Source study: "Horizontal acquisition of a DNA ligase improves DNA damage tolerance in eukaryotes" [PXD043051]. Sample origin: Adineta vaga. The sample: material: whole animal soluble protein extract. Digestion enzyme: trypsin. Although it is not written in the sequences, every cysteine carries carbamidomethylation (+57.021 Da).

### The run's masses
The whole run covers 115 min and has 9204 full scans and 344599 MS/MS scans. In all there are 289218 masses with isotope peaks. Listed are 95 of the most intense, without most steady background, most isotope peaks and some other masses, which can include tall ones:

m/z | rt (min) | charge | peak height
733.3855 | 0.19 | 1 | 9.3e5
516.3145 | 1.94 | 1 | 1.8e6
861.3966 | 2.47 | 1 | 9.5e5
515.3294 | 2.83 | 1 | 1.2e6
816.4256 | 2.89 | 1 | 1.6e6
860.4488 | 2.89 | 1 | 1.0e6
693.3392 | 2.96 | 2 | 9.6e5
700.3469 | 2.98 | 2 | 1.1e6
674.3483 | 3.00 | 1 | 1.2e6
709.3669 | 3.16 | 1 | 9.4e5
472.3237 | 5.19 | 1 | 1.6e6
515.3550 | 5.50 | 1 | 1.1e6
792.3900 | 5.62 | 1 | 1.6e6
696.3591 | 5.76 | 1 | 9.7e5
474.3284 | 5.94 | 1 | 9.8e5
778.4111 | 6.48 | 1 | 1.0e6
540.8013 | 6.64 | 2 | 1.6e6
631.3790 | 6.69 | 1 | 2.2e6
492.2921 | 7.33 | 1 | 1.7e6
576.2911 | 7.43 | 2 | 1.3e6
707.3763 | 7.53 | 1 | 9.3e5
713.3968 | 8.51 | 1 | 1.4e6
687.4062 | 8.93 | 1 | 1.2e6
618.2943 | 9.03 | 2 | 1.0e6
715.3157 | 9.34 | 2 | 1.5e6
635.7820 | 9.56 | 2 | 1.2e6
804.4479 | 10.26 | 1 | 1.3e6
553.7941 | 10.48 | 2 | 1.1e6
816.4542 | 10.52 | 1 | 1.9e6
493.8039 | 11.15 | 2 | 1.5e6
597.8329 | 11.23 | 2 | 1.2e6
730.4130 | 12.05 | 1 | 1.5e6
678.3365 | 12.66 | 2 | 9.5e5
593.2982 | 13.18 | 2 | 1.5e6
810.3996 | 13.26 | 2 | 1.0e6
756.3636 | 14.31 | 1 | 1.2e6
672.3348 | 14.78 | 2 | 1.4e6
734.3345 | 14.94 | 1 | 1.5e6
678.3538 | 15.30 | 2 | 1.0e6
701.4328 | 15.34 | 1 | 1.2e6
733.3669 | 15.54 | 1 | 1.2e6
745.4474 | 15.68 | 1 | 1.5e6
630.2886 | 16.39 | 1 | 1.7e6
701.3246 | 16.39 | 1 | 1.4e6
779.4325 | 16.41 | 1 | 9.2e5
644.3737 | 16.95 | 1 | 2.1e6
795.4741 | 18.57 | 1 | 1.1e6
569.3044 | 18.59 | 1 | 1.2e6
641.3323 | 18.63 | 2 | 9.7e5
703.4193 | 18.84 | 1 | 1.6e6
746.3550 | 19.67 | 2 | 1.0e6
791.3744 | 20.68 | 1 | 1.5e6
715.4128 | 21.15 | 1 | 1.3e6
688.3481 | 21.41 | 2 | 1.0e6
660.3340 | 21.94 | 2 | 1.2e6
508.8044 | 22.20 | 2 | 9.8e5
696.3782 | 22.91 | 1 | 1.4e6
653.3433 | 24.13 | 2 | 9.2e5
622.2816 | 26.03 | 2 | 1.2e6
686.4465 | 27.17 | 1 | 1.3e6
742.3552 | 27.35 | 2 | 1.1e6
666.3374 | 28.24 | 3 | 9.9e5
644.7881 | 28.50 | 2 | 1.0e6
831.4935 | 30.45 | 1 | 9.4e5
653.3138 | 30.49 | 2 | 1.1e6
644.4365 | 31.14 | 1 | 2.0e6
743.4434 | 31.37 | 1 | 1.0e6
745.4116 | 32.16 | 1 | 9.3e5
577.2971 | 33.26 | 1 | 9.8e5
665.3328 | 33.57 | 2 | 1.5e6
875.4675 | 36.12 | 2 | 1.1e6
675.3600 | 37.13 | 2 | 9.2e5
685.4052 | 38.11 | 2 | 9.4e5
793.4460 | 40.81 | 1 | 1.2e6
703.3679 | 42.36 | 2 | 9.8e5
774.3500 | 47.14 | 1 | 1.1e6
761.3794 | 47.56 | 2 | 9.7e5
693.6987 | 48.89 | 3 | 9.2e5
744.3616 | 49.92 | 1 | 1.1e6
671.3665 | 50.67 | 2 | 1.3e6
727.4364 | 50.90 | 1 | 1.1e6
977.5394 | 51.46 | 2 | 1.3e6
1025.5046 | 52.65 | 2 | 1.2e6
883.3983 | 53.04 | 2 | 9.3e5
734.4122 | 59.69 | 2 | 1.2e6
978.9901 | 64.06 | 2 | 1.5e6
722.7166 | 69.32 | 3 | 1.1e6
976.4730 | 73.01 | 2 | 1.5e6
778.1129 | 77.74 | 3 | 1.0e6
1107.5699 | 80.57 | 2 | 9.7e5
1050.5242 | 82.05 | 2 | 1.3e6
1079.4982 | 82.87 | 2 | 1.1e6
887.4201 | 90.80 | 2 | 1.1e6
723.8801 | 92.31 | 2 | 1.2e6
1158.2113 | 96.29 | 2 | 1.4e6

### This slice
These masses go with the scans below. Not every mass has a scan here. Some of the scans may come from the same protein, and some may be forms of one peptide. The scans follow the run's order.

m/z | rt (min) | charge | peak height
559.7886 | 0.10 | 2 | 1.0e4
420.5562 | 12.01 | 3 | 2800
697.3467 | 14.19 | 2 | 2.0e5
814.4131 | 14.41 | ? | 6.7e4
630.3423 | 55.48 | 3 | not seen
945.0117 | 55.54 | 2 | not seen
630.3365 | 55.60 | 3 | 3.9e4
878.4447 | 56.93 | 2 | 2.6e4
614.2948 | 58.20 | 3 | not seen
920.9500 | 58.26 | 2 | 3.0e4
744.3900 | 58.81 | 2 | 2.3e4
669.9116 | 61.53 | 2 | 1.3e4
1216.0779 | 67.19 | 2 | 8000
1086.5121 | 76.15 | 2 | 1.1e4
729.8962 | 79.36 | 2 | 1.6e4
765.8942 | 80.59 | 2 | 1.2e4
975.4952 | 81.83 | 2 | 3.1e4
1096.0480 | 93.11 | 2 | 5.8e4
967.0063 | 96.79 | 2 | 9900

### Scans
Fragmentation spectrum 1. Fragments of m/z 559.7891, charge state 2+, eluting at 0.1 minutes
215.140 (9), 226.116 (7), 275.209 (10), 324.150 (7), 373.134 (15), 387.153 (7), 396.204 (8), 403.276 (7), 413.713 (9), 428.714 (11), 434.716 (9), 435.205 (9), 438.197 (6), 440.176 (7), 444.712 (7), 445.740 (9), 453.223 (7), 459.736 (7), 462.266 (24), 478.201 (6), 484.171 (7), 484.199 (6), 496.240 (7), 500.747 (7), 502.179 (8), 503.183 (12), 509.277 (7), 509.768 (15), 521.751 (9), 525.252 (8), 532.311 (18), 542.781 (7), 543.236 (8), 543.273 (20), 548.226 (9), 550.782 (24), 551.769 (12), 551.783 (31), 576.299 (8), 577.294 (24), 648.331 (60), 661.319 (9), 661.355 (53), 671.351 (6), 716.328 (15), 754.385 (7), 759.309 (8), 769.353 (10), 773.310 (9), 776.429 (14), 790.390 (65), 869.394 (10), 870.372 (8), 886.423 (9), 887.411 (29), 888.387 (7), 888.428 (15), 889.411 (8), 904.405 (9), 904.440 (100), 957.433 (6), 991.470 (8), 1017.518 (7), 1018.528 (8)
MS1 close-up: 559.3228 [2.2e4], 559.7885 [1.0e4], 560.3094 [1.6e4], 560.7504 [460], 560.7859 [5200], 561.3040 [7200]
Assignment: TLNEEEQKK - 0.99
Protein: WD repeat-containing protein 63 (EDS130_LOCUS23511, A0A814TZ50, Adineta ricciae)
Ions assigned:
904.440	y7
790.390	y6
661.355	y5
887.411	y7-NH3
550.782	precursor-H2O 2+
532.311	y4
373.134	int(NEE)
275.209	y2
215.140	b2
886.423	y7-H2O
502.179	int(NEEE)
1018.528	y8 isotope
387.153	int(EEQ)
500.747	y8-NH3 2+
1017.518	y8

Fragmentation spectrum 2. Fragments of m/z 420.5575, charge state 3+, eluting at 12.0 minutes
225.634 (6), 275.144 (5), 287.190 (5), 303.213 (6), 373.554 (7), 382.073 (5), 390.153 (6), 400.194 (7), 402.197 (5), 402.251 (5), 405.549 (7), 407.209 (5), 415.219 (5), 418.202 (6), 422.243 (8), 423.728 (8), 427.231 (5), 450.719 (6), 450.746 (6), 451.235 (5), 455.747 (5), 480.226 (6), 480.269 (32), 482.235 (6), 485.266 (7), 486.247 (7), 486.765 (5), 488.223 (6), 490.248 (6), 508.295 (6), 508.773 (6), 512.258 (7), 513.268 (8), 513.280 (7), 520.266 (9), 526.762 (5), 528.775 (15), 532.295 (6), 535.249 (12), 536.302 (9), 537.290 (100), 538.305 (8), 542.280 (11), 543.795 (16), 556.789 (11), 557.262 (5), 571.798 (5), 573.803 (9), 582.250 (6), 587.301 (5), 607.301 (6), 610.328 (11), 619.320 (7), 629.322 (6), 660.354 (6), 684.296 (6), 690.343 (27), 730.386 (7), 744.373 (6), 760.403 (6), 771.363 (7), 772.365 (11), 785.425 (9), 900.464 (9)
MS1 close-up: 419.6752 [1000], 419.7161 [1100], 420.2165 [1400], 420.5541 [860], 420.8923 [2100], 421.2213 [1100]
Assignment: WNLREEEKR - 0.80; alternatively something else - 0.20
Protein: WD repeat-containing protein 63 (EDS130_LOCUS23511, A0A814TZ50, Adineta ricciae), if the peptide is right
Ions assigned:
537.290	y8 2+
480.269	y7 2+
690.343	y5
528.775	y8-NH3 2+
423.728	y6 2+
513.280	int(NLRE)
303.213	y2

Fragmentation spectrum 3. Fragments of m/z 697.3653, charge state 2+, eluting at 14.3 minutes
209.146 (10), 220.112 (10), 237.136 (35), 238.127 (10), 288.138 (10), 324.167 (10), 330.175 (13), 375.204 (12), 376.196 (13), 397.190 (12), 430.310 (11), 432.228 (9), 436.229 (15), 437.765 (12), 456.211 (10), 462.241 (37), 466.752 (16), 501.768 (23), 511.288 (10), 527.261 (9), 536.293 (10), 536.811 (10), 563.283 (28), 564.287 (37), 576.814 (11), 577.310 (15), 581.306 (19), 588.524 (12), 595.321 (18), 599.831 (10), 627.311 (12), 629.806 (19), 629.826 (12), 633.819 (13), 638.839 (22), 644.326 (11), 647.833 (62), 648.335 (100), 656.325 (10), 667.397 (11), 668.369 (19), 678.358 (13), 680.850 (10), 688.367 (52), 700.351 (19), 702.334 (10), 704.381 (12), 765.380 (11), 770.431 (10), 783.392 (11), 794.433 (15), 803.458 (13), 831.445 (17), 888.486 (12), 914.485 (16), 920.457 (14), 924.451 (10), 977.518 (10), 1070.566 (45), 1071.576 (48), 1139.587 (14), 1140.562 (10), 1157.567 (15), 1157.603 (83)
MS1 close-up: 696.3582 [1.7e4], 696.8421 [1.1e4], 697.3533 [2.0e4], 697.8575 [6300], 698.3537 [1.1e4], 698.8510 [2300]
Assignment: VHSGSLLHTSPMK - 0.99
Protein: WD repeat-containing protein 63 (EDS130_LOCUS23511, A0A814TZ50, Adineta ricciae)
Ions assigned:
1157.603	y11
647.833	y12 2+
688.367	precursor-H2O 2+
1071.576	y10 isotope
1070.566	y10
462.241	y4
237.136	b2
563.283	y5
638.839	y12-H2O 2+
700.351	y6
581.306	b6
831.445	b8
466.752	b9 2+
914.485	b9-H2O
1139.587	y11-H2O
803.458	a8
375.204	y3
324.167	b3
1140.562	y11-NH3

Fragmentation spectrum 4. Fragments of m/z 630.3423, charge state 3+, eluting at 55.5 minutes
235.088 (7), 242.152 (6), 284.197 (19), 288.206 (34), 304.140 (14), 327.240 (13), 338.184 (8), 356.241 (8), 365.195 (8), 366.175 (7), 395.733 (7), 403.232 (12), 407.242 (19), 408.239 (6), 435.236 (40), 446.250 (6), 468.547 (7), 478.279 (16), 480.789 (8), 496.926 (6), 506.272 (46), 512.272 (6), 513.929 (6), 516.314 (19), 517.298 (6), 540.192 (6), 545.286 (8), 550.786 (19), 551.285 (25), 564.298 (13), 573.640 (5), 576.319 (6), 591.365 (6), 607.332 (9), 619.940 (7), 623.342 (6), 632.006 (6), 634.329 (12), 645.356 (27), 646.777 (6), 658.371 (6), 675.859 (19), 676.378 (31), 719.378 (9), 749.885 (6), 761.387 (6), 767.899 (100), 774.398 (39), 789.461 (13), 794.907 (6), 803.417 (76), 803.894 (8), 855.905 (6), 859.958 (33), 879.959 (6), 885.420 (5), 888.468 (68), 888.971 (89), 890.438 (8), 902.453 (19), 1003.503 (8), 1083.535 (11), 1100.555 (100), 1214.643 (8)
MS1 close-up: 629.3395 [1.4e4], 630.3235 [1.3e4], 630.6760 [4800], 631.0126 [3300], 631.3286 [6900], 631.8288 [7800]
Assignment: IGIAPSHIPTQEEIDIR - 0.99
Protein: WD repeat-containing protein 63 (EDS130_LOCUS23511, A0A814TZ50, Adineta ricciae)
Ions assigned:
767.899	y13 2+
1100.555	y9
888.971	y16 2+ isotope
803.417	y14 2+
888.468	y16 2+
435.236	int(PSHI)
774.398	y6
288.206	y2
859.958	y15 2+
676.378	b7
645.356	y5
551.285	y9 2+ isotope
284.197	b3
902.453	y7
516.314	y4
675.859	y11 2+
550.786	y9 2+
789.461	b8
403.232	y3
1083.535	y9-NH3
719.378	y12 2+
607.332	y10 2+
1003.503	y8
338.184	int(SHI)
658.371	b7-H2O
794.907	y14-NH3 2+
879.959	y16-NH3 2+
242.152	int(GIA)
573.640	y15 3+
885.420	y7-NH3

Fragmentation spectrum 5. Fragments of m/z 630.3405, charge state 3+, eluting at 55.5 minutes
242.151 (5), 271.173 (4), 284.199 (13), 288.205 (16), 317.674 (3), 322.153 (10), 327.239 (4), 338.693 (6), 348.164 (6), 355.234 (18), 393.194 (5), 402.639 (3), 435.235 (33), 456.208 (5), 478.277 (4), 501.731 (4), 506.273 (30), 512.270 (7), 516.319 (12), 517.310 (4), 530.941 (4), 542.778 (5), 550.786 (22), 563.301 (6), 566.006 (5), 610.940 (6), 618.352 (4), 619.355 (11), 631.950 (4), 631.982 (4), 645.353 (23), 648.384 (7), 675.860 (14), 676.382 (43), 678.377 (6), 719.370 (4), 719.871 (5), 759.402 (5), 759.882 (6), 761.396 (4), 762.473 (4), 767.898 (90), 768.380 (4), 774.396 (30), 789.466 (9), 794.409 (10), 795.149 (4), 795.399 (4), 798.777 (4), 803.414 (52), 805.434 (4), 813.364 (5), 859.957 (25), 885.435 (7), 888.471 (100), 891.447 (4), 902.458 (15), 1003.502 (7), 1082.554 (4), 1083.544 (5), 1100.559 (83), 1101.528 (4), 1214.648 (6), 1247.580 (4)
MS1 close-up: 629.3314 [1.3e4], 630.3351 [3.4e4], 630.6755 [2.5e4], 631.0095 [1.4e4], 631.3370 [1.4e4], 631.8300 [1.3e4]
Same precursor as scan 4 and at about the same time. Shared peaks include scan 4's y9, y9 2+, y11 2+, y12 2+, y13 2+, y14 2+, y15 2+ and y16 2+.
Assignment: IGIAPSHIPTQEEIDIR - 0.99
Protein: WD repeat-containing protein 63 (EDS130_LOCUS23511, A0A814TZ50, Adineta ricciae)
Ions assigned:
888.471	y16 2+
767.898	y13 2+
1100.559	y9
803.414	y14 2+
676.382	b7
435.235	int(PSHI)
774.396	y6
859.957	y15 2+
645.353	y5
550.786	y9 2+
355.234	b4
288.205	y2
902.458	y7
675.860	y11 2+
284.199	b3
516.319	y4
322.153	int(PSH)
794.409	y14-H2O 2+
789.466	b8
648.384	a7
885.435	y7-NH3
1003.502	y8
338.693	b7 2+
1083.544	y9-NH3
456.208	int(PTQE)
242.151	int(GIA)
719.871	y12 2+ isotope
327.239	a4
719.370	y12 2+
271.173	y2-NH3
1082.554	y9-H2O

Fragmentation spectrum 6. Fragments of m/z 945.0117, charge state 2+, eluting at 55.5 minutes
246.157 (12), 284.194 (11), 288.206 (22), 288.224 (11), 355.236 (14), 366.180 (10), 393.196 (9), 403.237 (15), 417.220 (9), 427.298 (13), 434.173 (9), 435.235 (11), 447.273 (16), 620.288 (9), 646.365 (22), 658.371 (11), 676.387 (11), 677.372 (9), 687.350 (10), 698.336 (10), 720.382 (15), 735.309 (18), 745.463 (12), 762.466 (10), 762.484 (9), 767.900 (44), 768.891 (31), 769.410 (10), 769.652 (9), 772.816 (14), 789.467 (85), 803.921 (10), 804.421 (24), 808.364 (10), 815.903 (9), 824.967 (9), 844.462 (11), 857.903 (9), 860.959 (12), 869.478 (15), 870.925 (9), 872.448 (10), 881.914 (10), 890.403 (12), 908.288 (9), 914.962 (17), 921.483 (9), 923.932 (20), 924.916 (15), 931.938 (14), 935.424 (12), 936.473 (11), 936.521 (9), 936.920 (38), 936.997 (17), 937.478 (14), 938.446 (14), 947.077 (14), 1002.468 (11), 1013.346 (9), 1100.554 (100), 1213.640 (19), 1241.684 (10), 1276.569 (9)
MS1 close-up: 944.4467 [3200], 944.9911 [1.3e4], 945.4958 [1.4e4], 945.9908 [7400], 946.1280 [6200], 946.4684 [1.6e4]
The same neutral mass as scan 4, in a different charge state and at about the same time. The peaks in common include that scan's b3, b7, b8, y2, y3, y9 and y13 2+.
Assignment: IGIAPSHIPTQEEIDIR - 0.90
Protein: WD repeat-containing protein 63 (EDS130_LOCUS23511, A0A814TZ50, Adineta ricciae)
Ions assigned:
1100.554	y9
789.467	b8
767.900	y13 2+
288.206	y2
1213.640	y10
403.237	y3
355.236	b4
676.387	b7
435.235	int(PSHI)
284.194	b3
658.371	b7-H2O
687.350	b13 2+
698.336	int(PTQEEI)

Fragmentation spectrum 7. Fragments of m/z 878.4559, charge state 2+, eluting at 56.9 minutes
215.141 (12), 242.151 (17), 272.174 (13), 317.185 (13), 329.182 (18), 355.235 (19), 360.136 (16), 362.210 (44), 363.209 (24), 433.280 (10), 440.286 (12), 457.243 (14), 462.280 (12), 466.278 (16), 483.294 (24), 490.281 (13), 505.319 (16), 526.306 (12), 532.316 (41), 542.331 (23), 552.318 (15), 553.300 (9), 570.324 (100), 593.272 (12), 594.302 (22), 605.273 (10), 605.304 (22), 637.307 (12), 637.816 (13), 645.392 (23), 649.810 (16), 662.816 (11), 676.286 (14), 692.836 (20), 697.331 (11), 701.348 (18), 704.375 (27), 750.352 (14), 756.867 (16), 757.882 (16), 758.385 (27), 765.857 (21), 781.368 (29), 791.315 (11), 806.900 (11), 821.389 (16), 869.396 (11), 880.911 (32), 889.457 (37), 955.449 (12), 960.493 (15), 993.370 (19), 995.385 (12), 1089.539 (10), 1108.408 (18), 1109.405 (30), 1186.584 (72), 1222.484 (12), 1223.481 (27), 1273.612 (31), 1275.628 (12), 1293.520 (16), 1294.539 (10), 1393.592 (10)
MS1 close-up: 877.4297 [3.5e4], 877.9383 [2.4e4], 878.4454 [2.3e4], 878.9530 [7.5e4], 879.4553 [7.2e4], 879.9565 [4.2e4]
Assignment: LQLQSPEAGQVDFAPR - 0.99
Protein: WD repeat-containing protein 63 (EDS130_LOCUS23511, A0A814TZ50, Adineta ricciae)
Ions assigned:
570.324	b5
1186.584	y11
889.457	y8
1273.612	y12
758.385	y14 2+ isotope
704.375	y6
483.294	b4
542.331	a5
605.304	y5
692.836	y13-NH3 2+
355.235	b3
329.182	int(LQS)
701.348	y13 2+
242.151	b2
757.882	y14 2+
960.493	y9
552.318	b5-H2O
457.243	int(QLQS)
490.281	y4
272.174	y2
637.307	y12 2+
1089.539	y10
553.300	b5-NH3
Probably co-isolated: TLFVAIDSDDEENER (2+), giving b2 215.141, b3 362.210, b5 532.316, y6 791.315, y9 1108.408

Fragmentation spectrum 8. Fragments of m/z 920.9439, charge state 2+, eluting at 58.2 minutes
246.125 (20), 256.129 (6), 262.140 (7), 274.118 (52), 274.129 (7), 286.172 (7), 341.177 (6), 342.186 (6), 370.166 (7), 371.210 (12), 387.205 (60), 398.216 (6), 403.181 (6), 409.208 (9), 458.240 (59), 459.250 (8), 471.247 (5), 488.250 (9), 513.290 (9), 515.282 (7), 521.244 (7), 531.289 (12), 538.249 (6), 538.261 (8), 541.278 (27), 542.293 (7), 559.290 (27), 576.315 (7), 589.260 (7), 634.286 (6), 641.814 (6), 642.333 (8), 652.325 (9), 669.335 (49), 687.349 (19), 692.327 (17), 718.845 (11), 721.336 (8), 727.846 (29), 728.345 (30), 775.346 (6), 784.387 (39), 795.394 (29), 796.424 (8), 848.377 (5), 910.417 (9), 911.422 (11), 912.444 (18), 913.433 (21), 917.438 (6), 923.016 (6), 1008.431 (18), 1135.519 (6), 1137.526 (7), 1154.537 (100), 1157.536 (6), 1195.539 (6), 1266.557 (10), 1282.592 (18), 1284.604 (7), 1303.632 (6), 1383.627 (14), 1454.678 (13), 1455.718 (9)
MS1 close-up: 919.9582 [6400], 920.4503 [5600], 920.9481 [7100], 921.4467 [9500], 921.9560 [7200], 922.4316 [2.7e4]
Assignment: unassigned

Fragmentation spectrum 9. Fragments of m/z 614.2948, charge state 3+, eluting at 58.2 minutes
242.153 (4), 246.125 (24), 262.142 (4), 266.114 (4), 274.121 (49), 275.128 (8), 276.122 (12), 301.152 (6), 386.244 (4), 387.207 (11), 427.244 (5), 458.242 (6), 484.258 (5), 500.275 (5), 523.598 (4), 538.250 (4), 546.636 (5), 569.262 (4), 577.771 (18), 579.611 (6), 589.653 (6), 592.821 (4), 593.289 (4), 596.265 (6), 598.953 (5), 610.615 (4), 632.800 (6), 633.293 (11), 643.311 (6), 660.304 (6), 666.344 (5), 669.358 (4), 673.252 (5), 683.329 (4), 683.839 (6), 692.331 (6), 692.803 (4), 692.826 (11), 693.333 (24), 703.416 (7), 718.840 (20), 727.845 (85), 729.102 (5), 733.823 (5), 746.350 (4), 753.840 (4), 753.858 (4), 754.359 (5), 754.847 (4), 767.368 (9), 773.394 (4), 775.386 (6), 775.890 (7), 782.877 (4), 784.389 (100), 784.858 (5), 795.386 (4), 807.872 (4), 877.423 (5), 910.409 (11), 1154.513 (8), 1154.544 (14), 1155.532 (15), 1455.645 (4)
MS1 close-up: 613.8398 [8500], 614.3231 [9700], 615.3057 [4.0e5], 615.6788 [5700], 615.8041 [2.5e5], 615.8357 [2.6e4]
Assignment: none found

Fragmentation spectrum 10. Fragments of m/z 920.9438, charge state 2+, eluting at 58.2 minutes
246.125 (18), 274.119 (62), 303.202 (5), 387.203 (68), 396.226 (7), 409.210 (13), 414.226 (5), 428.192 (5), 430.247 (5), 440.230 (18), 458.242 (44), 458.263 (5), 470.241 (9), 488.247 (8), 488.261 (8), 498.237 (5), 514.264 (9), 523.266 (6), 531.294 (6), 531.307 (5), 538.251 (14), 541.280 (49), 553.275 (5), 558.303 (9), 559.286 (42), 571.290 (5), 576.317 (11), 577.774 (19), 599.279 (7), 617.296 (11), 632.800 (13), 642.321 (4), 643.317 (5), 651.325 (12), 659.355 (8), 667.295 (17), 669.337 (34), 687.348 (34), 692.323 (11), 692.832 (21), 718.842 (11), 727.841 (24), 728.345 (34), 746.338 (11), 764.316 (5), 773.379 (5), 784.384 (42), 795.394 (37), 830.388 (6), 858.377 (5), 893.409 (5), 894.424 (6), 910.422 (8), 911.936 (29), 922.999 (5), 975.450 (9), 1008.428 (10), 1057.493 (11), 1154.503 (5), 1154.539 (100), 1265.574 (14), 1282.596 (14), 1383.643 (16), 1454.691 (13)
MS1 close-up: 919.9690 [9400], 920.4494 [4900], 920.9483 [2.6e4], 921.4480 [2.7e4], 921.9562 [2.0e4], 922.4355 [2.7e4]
Assignment: unknown

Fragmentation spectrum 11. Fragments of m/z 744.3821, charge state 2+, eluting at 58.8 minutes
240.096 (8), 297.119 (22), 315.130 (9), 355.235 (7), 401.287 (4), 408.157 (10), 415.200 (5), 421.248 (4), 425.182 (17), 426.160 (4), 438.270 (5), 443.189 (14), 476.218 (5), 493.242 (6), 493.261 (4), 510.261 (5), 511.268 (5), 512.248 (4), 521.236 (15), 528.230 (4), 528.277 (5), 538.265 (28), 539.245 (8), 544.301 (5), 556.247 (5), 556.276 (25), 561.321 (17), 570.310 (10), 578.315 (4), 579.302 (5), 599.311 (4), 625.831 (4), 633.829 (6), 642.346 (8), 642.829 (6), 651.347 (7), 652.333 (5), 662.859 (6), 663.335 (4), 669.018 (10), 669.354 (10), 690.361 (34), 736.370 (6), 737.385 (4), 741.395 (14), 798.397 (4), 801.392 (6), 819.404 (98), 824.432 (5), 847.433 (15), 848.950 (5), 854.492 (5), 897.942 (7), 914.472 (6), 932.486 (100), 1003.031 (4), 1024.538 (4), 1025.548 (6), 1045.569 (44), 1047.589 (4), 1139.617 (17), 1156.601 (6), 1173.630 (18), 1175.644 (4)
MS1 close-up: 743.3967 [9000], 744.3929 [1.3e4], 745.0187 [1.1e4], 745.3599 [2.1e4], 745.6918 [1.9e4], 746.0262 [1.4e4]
Assignment: EGQQLIEECLLR - 0.99
Protein: Non-homologous end-joining factor 1 (JYZ213_LOCUS43353, A0A815T017, Adineta steineri)
Ions assigned:
932.486	y7
819.404	y6
1045.569	y8
690.361	y5
538.265	b5-H2O
556.276	b5
297.119	b3-H2O
1173.630	y9
425.182	b4-H2O
561.321	y4
443.189	b4
669.354	b6
315.130	b3
539.245	b5-NH3
642.346	y10-H2O 2+
355.235	int(QLI)
651.347	y10 2+
642.829	y10-NH3 2+
914.472	y7-H2O
801.392	y6-H2O
1156.601	y9-NH3
528.277	a5
652.333	b6-NH3
401.287	y3
798.397	b7
426.160	b4-NH3
578.315	y9-H2O 2+

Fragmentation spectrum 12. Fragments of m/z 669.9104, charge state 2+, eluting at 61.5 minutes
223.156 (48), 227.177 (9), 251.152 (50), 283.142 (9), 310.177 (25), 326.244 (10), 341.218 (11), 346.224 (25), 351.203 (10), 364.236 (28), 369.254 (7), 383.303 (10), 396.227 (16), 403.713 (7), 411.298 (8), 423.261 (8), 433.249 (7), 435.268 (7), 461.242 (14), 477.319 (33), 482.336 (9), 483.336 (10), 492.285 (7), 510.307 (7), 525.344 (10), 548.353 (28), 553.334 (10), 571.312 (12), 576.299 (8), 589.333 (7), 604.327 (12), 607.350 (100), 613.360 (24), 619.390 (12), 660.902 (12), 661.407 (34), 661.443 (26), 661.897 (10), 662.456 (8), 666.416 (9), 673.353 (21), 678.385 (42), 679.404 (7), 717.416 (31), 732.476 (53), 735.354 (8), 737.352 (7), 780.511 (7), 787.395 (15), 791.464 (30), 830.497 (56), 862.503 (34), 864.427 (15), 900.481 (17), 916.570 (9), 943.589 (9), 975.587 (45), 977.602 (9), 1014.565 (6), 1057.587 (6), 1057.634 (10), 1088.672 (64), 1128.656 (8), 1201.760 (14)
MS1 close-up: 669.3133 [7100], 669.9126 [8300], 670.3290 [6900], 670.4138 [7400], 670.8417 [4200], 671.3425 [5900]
Assignment: HLIIALAPSLYK - 0.99
Protein: Amine oxidase (EDS130_LOCUS1183, A0A813N9F8, Adineta ricciae)
Ions assigned:
607.350	y5
1088.672	y10
732.476	b7
251.152	b2
223.156	a2
975.587	y9
678.385	y6
862.503	y8
661.407	precursor-NH3 2+
477.319	b4
791.464	y7
548.353	b5
364.236	b3
661.443	b6
346.224	b3-H2O
310.177	y2
461.242	int(PSLY)
1201.760	y11
660.902	precursor-H2O 2+
227.177	int(LI)
916.570	b9
423.261	y3
411.298	int(LIIA)
369.254	int(IALA)
589.333	y5-H2O
492.285	y4-H2O

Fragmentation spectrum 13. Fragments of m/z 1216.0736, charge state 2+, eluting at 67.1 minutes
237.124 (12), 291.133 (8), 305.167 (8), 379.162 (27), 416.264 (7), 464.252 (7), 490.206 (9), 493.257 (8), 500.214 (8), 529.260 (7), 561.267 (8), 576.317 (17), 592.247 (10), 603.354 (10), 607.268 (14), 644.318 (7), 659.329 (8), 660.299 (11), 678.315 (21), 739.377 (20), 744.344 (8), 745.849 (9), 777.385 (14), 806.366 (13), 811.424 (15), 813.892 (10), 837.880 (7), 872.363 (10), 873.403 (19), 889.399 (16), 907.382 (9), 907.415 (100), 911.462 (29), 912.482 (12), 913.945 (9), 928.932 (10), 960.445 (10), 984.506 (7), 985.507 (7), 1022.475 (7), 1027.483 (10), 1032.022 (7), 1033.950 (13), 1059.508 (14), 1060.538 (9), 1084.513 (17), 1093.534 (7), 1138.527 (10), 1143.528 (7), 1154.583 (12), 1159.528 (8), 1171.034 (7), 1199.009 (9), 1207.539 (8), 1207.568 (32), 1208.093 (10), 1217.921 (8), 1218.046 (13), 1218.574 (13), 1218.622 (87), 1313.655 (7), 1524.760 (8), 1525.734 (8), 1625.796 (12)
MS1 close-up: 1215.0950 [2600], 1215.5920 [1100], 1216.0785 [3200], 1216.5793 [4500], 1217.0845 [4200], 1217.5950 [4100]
Assignment: TYNIDAQTPDSAATATAYLCGVK - 0.90
Protein: Alkaline phosphatase, tissue-nonspecific isozyme (IZO911_LOCUS30998, A0A814ZFM6, Adineta steineri)
Ions assigned:
907.415	b8
1207.568	precursor-NH3 2+
911.462	y8
379.162	b3
678.315	b6
739.377	y6
576.317	y5
889.399	b8-H2O
607.268	b5
806.366	b7
1625.796	y16
237.124	a2
1154.583	y11
660.299	b6-H2O
1524.760	y15

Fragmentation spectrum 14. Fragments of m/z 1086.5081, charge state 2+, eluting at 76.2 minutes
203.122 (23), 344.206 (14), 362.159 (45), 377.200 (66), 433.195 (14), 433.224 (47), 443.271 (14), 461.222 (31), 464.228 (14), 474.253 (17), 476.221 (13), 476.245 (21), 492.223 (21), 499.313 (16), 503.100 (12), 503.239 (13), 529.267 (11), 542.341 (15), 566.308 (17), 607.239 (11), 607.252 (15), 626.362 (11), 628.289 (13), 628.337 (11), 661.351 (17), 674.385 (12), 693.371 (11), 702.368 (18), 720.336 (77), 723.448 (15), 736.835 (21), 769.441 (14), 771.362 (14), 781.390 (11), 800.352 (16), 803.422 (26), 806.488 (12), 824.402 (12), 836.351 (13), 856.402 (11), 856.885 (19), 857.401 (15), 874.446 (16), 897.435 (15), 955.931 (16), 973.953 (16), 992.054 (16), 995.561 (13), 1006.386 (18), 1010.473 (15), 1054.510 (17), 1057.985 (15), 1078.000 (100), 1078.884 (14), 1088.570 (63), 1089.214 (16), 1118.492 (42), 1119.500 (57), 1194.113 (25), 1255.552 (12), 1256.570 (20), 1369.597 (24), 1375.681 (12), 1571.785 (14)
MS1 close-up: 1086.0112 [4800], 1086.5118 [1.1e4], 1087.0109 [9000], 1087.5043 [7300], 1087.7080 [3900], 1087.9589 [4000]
Assignment: MVMVLGATNHPWDLDDAMR - 0.99
Protein: Katanin p60 ATPase-containing subunit A1 (KATNA1, A0A814H4U7, Adineta ricciae)
Ions assigned:
1078.000	precursor-NH3 2+
720.336	y6
377.200	y3
1119.500	y9 isotope
362.159	b3
1118.492	y9
461.222	b4
803.422	b8
1369.597	y11
203.122	a2
492.223	y4
702.368	b7
1054.510	b10
897.435	y16-NH3 2+
607.252	y5
443.271	int(VMVL)
628.289	y10 2+
1255.552	y10
856.402	y15 2+

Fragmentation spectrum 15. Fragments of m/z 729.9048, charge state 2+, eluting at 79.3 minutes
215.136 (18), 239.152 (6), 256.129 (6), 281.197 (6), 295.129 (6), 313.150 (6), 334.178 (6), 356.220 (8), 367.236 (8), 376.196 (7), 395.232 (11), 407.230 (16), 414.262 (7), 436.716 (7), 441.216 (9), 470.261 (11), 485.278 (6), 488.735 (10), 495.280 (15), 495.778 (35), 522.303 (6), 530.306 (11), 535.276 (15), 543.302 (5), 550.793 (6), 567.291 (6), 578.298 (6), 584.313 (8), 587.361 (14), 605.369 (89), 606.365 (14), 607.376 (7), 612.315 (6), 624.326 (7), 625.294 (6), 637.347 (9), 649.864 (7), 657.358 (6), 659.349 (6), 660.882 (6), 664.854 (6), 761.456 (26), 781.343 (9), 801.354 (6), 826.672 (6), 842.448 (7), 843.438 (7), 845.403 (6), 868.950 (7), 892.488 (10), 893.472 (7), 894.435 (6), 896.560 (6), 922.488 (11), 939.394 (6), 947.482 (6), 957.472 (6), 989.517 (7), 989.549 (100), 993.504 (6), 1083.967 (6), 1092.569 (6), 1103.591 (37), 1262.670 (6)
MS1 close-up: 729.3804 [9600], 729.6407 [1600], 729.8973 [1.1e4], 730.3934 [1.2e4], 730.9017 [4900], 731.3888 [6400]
Assignment: EILNPMGVPLTFK - 0.95
Protein: WD repeat-containing protein 63 (EDS130_LOCUS23511, A0A814TZ50, Adineta ricciae)
Ions assigned:
989.549	y9
605.369	y5
1103.591	y10
761.456	y7
215.136	a2
495.280	y9 2+
587.361	y5-H2O
395.232	y3
470.261	b4
892.488	y8
356.220	b3
367.236	int(GVPL)
543.302	y10-H2O 2+

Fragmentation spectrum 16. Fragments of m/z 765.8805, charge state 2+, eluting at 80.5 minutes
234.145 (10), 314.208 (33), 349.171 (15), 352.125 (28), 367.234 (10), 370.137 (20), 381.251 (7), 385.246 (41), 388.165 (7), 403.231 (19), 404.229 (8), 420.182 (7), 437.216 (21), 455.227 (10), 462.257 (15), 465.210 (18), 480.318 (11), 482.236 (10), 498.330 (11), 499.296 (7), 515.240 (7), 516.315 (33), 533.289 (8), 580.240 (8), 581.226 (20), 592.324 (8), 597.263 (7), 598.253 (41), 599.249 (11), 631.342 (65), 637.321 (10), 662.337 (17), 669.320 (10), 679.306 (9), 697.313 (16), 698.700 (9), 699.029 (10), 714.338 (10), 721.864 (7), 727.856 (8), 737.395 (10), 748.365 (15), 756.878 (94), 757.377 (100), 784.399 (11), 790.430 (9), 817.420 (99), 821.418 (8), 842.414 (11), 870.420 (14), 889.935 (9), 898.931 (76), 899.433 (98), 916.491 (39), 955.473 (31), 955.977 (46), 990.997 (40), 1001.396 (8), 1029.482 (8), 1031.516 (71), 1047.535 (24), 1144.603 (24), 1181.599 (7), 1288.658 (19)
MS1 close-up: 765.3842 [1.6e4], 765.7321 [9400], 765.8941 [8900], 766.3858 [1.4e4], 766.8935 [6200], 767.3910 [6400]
Assignment: QNGSIDVWDIIDR - 0.99
Protein: a variant or close relative of WD repeat-containing protein 63 (EDS130_LOCUS23511, A0A814TZ50, Adineta ricciae)
Ions assigned:
757.377	precursor-H2O 2+ isotope
817.420	y6
756.878	precursor-H2O 2+
1031.516	y8
631.342	y5
598.253	b6-NH3
916.491	y7
516.315	y4
1144.603	y9
370.137	b4-NH3
403.231	y3
1288.658	y11
697.313	b7-NH3
714.338	b7
482.236	b5-H2O
597.263	b6-H2O
Probably co-isolated: TVLAIGGDLSDADYIKEAIDSK (3+), giving y2 234.145, b3 314.208, y3 349.171, b4 385.246, y4 462.257, b5 498.330, y6 662.337, y7 790.430

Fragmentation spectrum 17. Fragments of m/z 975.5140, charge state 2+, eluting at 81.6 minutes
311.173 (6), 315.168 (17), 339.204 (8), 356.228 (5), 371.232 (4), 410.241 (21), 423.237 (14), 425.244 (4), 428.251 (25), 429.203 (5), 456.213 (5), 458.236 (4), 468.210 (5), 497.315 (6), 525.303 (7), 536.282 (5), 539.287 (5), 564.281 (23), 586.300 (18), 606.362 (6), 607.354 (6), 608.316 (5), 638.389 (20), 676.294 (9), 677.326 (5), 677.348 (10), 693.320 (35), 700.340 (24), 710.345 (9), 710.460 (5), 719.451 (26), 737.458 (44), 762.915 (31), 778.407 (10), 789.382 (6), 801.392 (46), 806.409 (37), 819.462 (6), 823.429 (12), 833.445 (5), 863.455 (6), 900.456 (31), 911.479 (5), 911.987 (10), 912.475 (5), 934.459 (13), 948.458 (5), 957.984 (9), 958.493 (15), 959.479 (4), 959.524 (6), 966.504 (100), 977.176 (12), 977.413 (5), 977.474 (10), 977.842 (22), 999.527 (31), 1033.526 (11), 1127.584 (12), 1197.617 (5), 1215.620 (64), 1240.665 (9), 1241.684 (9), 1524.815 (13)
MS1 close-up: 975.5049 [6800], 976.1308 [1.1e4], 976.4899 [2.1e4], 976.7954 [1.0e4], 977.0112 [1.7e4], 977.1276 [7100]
Assignment: QPINQELQVVTNYFTR - 0.99
Protein: WD repeat-containing protein 63 (EDS130_LOCUS23511, A0A814TZ50, Adineta ricciae)
Ions assigned:
966.504	precursor-H2O 2+
801.392	y6
806.409	y13 2+
693.320	b6-NH3
999.527	y8
900.456	y7
428.251	int(QVVT)
700.340	y5
564.281	b5-NH3
586.300	y4
315.168	int(VTN)
423.237	y3
934.459	b8-NH3
1127.584	y9
823.429	b7
1033.526	b9-NH3
911.987	y15 2+ isotope
710.345	b6
1240.665	y10
339.204	b3
911.479	y15 2+

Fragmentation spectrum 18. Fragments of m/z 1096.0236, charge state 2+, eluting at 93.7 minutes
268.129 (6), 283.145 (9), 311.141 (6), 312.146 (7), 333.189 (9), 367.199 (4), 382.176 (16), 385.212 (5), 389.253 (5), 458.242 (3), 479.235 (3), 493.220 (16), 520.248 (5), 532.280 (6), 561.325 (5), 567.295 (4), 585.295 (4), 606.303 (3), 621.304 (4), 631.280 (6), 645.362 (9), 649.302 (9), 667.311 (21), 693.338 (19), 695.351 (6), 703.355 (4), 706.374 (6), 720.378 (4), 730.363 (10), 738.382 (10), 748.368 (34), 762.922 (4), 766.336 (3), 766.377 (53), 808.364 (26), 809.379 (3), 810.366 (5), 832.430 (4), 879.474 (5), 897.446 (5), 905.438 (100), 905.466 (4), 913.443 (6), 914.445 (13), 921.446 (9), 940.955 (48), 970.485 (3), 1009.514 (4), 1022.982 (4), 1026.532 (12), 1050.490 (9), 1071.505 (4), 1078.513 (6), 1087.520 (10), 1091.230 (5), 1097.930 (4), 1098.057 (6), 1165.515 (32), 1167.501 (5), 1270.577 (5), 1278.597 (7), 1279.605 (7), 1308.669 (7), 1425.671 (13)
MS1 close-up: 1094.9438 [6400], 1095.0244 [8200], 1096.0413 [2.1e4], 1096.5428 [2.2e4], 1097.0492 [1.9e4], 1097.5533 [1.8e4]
Assignment: FYAPSTVFIDEIDSLCSAR - 0.99
Protein: Katanin p60 ATPase-containing subunit A1 (KATNA1, A0A814H4U7, Adineta ricciae)
Ions assigned:
905.438	y16 2+
766.377	b7
940.955	y17 2+
748.368	b7-H2O
1165.515	y10
808.364	y7
667.311	b6
693.338	y6
493.220	y4
382.176	b3
1425.671	y12
1026.532	b9
738.382	a7
1087.520	precursor-NH3 2+
1050.490	y9
645.362	int(PSTVFI)
283.145	a2
649.302	b6-H2O
333.189	y3
921.446	y8
1279.605	y11 isotope
1278.597	y11
532.280	int(PSTVF)
311.141	b2
913.443	b8
479.235	b4
606.303	y5

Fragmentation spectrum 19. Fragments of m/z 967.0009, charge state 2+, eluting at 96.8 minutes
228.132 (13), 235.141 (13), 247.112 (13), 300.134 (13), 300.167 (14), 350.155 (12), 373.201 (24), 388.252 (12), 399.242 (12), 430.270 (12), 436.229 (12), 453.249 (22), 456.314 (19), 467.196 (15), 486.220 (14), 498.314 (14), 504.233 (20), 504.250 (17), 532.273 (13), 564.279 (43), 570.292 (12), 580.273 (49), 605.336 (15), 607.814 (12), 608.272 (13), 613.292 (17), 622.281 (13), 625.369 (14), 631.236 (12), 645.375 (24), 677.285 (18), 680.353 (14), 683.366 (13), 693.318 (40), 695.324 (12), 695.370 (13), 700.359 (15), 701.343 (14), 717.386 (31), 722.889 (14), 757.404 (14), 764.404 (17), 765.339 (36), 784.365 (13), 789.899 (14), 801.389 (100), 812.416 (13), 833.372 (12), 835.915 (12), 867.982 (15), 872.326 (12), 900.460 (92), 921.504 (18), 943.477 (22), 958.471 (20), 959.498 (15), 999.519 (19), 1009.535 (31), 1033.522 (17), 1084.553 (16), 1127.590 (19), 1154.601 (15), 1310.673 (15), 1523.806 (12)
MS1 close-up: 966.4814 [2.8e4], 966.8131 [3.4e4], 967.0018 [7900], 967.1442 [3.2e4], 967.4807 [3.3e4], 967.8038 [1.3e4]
Relative to scan 17, this peptide measures about 17.03 Da lighter. Recurring here: scan 17's y6, y7, y8 and y9. Moved by the same mass: scan 17's b6 to 693.318.
Assignment: [-17.0265]-QPINQELQVVTNYFTR - 0.90
Protein: WD repeat-containing protein 63 (EDS130_LOCUS23511, A0A814TZ50, Adineta ricciae)
Ions assigned:
801.389	y6
900.460	y7
564.279	b5
693.318	b6
453.249	int(PINQ)
958.471	precursor-NH3 2+
999.519	y8
1127.590	y9
1033.522	b9
695.370	int(PINQEL)
784.365	y6-NH3

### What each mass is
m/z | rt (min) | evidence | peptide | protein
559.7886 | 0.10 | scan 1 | TLNEEEQKK | WD repeat-containing protein 63 (A0A814TZ50)
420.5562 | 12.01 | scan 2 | WNLREEEKR (uncertain) | WD repeat-containing protein 63 (A0A814TZ50), if the peptide is right
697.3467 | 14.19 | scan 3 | VHSGSLLHTSPMK | WD repeat-containing protein 63 (A0A814TZ50)
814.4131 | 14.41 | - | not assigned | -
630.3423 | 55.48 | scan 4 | IGIAPSHIPTQEEIDIR | WD repeat-containing protein 63 (A0A814TZ50)
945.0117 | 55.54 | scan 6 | IGIAPSHIPTQEEIDIR | WD repeat-containing protein 63 (A0A814TZ50)
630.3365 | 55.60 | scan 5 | IGIAPSHIPTQEEIDIR | WD repeat-containing protein 63 (A0A814TZ50)
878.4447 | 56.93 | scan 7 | LQLQSPEAGQVDFAPR | WD repeat-containing protein 63 (A0A814TZ50)
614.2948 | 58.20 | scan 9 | not assigned | -
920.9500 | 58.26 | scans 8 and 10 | not assigned | -
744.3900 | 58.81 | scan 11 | EGQQLIEECLLR | Non-homologous end-joining factor 1 (A0A815T017)
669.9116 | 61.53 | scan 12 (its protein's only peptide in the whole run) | HLIIALAPSLYK | Amine oxidase (A0A813N9F8) (rests on one peptide)
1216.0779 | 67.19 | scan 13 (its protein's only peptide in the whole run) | TYNIDAQTPDSAATATAYLCGVK | Alkaline phosphatase, tissue-nonspecific isozyme (A0A814ZFM6) (rests on one peptide)
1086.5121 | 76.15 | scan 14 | MVMVLGATNHPWDLDDAMR | KATNA1
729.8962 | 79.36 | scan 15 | EILNPMGVPLTFK | WD repeat-containing protein 63 (A0A814TZ50)
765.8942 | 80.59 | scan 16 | QNGSIDVWDIIDR | a variant or close relative of WD repeat-containing protein 63 (A0A814TZ50)
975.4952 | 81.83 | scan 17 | QPINQELQVVTNYFTR | WD repeat-containing protein 63 (A0A814TZ50)
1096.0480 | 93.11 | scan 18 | FYAPSTVFIDEIDSLCSAR | KATNA1
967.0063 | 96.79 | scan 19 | [-17.0265]-QPINQELQVVTNYFTR | WD repeat-containing protein 63 (A0A814TZ50)

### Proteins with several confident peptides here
- Scans 1, 3, 4, 5, 6, 7, 15, 16, 17 and 19: 7 peptides of WD repeat-containing protein 63 (EDS130_LOCUS23511, A0A814TZ50, Adineta ricciae) or of its close relatives. Scan 2 may belong here too.
- Scans 14 and 18: 2 peptides of Katanin p60 ATPase-containing subunit A1 (KATNA1, A0A814H4U7, Adineta ricciae). These scans cover residues 318-336 and 371-389 of its 513 residues.